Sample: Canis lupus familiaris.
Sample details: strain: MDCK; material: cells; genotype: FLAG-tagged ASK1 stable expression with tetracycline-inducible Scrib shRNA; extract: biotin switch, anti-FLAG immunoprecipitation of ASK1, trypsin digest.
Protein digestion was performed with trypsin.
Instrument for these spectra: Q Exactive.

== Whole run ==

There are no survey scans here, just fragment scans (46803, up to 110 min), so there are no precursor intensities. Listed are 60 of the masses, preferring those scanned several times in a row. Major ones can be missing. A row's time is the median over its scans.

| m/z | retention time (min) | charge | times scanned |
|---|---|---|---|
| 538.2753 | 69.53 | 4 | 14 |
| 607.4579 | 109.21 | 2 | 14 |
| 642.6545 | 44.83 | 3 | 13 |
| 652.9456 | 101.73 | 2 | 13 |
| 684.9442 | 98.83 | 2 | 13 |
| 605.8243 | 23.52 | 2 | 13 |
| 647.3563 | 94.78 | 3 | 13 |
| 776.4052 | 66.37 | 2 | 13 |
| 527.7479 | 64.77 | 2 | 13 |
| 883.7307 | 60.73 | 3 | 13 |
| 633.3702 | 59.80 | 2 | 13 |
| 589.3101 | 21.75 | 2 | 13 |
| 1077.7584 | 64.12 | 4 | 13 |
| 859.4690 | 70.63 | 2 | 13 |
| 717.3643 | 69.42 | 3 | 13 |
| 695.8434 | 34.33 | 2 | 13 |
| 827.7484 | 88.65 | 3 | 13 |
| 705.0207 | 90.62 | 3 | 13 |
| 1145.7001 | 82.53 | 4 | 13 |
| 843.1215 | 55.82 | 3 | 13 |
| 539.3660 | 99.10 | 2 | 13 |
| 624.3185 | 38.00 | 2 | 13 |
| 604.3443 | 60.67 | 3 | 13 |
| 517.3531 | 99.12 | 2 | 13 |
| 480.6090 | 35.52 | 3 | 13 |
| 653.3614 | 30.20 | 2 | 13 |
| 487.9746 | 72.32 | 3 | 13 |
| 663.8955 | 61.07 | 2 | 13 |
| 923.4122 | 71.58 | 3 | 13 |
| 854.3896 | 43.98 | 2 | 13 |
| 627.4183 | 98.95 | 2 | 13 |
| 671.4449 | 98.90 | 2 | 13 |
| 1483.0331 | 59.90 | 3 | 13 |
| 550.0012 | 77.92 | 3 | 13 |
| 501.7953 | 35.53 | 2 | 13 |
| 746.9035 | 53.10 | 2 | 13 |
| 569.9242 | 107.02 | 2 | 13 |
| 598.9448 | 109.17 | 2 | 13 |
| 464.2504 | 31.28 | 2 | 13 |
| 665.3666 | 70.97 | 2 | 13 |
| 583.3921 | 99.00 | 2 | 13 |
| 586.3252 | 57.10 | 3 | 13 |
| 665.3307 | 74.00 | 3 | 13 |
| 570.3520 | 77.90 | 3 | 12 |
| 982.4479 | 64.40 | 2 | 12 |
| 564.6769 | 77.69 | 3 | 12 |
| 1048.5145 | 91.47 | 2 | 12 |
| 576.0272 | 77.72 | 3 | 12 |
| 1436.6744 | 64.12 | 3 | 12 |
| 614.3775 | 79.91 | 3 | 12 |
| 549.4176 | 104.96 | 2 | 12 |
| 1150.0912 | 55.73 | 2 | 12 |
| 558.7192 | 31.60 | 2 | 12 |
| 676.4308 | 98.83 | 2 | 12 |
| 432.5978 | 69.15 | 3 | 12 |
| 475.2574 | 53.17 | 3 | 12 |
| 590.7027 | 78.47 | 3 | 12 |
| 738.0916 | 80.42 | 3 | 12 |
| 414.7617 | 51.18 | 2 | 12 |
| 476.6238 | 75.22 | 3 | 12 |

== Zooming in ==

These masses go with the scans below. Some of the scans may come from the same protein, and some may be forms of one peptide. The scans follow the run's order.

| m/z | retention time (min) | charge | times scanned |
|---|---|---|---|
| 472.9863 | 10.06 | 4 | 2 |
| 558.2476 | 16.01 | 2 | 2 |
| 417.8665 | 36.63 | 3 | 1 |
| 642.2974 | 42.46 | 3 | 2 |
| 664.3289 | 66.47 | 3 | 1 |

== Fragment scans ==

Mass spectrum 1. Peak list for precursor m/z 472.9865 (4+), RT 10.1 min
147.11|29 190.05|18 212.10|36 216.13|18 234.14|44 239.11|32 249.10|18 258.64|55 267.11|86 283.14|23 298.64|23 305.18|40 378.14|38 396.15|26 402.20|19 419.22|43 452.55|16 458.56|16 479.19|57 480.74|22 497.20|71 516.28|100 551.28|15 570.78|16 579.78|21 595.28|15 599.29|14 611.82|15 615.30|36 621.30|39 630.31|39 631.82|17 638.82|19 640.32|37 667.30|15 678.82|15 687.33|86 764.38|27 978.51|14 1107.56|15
Ranking:
  HEETLGHRPTTNPNASK | 0.99
Annotation:
- 516.28: y5
- 267.11: b2
- 687.33: b12++
- 497.20: b4
- 479.19: b4-H2O
- 258.64: y5++
- 234.14: y2
- 419.22: y4
- 305.18: y3
- 621.30: b11-H2O++
- 630.31: precursor+++
- 378.14: b3-H2O
- 640.32: y12++
- 212.10: NP internal
- 239.11: a2
- 147.11: y1
- 396.15: b3
- 283.14: PNA internal
- 480.74: b8++
- 579.78: b10++
- 402.20: y4-NH3
- 249.10: b2-H2O
- 216.13: y2-H2O
- 631.82: y12-NH3++
- 458.56: b12+++
- 570.78: b10-H2O++
- 611.82: y11++
- 667.30: b6
- 678.82: b12-NH3++

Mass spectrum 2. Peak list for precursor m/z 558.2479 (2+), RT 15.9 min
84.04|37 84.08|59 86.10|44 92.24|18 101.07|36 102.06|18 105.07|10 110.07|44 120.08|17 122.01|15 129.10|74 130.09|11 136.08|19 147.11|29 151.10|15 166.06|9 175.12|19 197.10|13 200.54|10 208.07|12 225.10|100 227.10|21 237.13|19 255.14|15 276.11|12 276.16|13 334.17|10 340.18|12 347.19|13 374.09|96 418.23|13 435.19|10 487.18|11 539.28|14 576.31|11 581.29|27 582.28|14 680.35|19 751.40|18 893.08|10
Ranking:
  C[+45.9877]SQAVYAAEK | 0.90
Annotation:
- 129.10: y1-H2O
- 84.08: Imm-K-NH3
- 84.04: Imm-E-H2O
- 101.07: Imm-Q
- 147.11: y1
- 581.29: y5
- 136.08: Imm-Y
- 680.35: y6
- 751.40: y7
- 102.06: Imm-E
- 122.01: a1
- 347.19: y3
- 418.23: y4
- 276.16: y2
- 130.09: y1-NH3

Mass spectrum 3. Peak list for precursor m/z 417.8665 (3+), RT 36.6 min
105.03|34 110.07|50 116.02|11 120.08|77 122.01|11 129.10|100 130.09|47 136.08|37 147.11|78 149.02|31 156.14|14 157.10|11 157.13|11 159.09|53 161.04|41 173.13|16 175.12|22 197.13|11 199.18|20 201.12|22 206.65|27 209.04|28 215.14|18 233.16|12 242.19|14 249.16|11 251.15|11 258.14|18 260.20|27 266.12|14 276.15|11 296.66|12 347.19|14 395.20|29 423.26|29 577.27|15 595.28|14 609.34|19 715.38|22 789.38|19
Ranking:
  SC[+45.9877]LLHQFTEK | 0.85
Annotation:
- 129.10: y1-H2O
- 147.11: y1
- 120.08: Imm-F
- 110.07: Imm-H
- 130.09: y1-NH3
- 395.20: y6++
- 209.04: a2
- 789.38: y6
- 258.14: y2-H2O
- 276.15: y2

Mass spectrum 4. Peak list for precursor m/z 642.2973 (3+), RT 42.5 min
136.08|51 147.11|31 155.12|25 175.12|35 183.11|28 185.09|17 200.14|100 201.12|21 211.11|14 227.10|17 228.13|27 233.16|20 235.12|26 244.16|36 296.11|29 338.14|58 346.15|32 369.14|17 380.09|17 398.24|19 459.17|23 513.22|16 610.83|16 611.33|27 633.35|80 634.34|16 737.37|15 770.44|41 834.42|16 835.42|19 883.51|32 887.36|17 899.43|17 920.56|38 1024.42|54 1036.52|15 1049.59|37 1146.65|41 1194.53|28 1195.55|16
Ranking:
  NLDSTTVAVHGEEIYC[+45.9877]K | 0.90
Annotation:
- 200.14: a2
- 1024.42: y8
- 136.08: Imm-Y
- 147.11: y1
- 296.11: y2
- 1194.53: y10
- 228.13: b2
- 459.17: y3
- 887.36: y7
- 211.11: b2-NH3

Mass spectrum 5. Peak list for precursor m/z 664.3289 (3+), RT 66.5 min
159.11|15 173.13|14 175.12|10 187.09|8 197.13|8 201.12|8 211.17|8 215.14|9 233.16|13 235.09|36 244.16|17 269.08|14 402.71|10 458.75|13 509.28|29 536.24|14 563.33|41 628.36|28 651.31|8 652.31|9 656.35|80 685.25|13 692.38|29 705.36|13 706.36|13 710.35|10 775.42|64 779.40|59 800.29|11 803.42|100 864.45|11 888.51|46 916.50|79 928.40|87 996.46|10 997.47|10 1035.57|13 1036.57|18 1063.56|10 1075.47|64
Ranking:
  RPPSAFFLFC[+45.9877]SEYRPK | 0.90
Annotation:
- 803.42: b7
- 928.40: y7
- 656.35: b6
- 916.50: b8
- 775.42: a7
- 1075.47: y8
- 779.40: y6
- 888.51: a8
- 563.33: y4
- 509.28: b5
- 628.36: a6
- 244.16: y2
- 536.24: SEYR internal
- 458.75: b8++
- 1063.56: b9

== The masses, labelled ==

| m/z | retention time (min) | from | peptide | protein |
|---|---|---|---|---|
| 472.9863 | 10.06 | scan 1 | HEETLGHRPTTNPNASK | CSRP1 |
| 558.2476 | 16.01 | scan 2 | C[+45.9877]SQAVYAAEK | CSRP1 |
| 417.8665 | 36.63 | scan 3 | SC[+45.9877]LLHQFTEK | RAB14 |
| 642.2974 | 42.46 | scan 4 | NLDSTTVAVHGEEIYC[+45.9877]K | CSRP1 |
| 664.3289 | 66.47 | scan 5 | RPPSAFFLFC[+45.9877]SEYRPK | HMGB1 |

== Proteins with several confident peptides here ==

- Scans 1, 2 and 4: 3 peptides of Cysteine and glycine-rich protein 1 (CSRP1, A0A8I3P4V5). These scans cover residues 187-203, 236-252 and 266-275 of its 337 residues.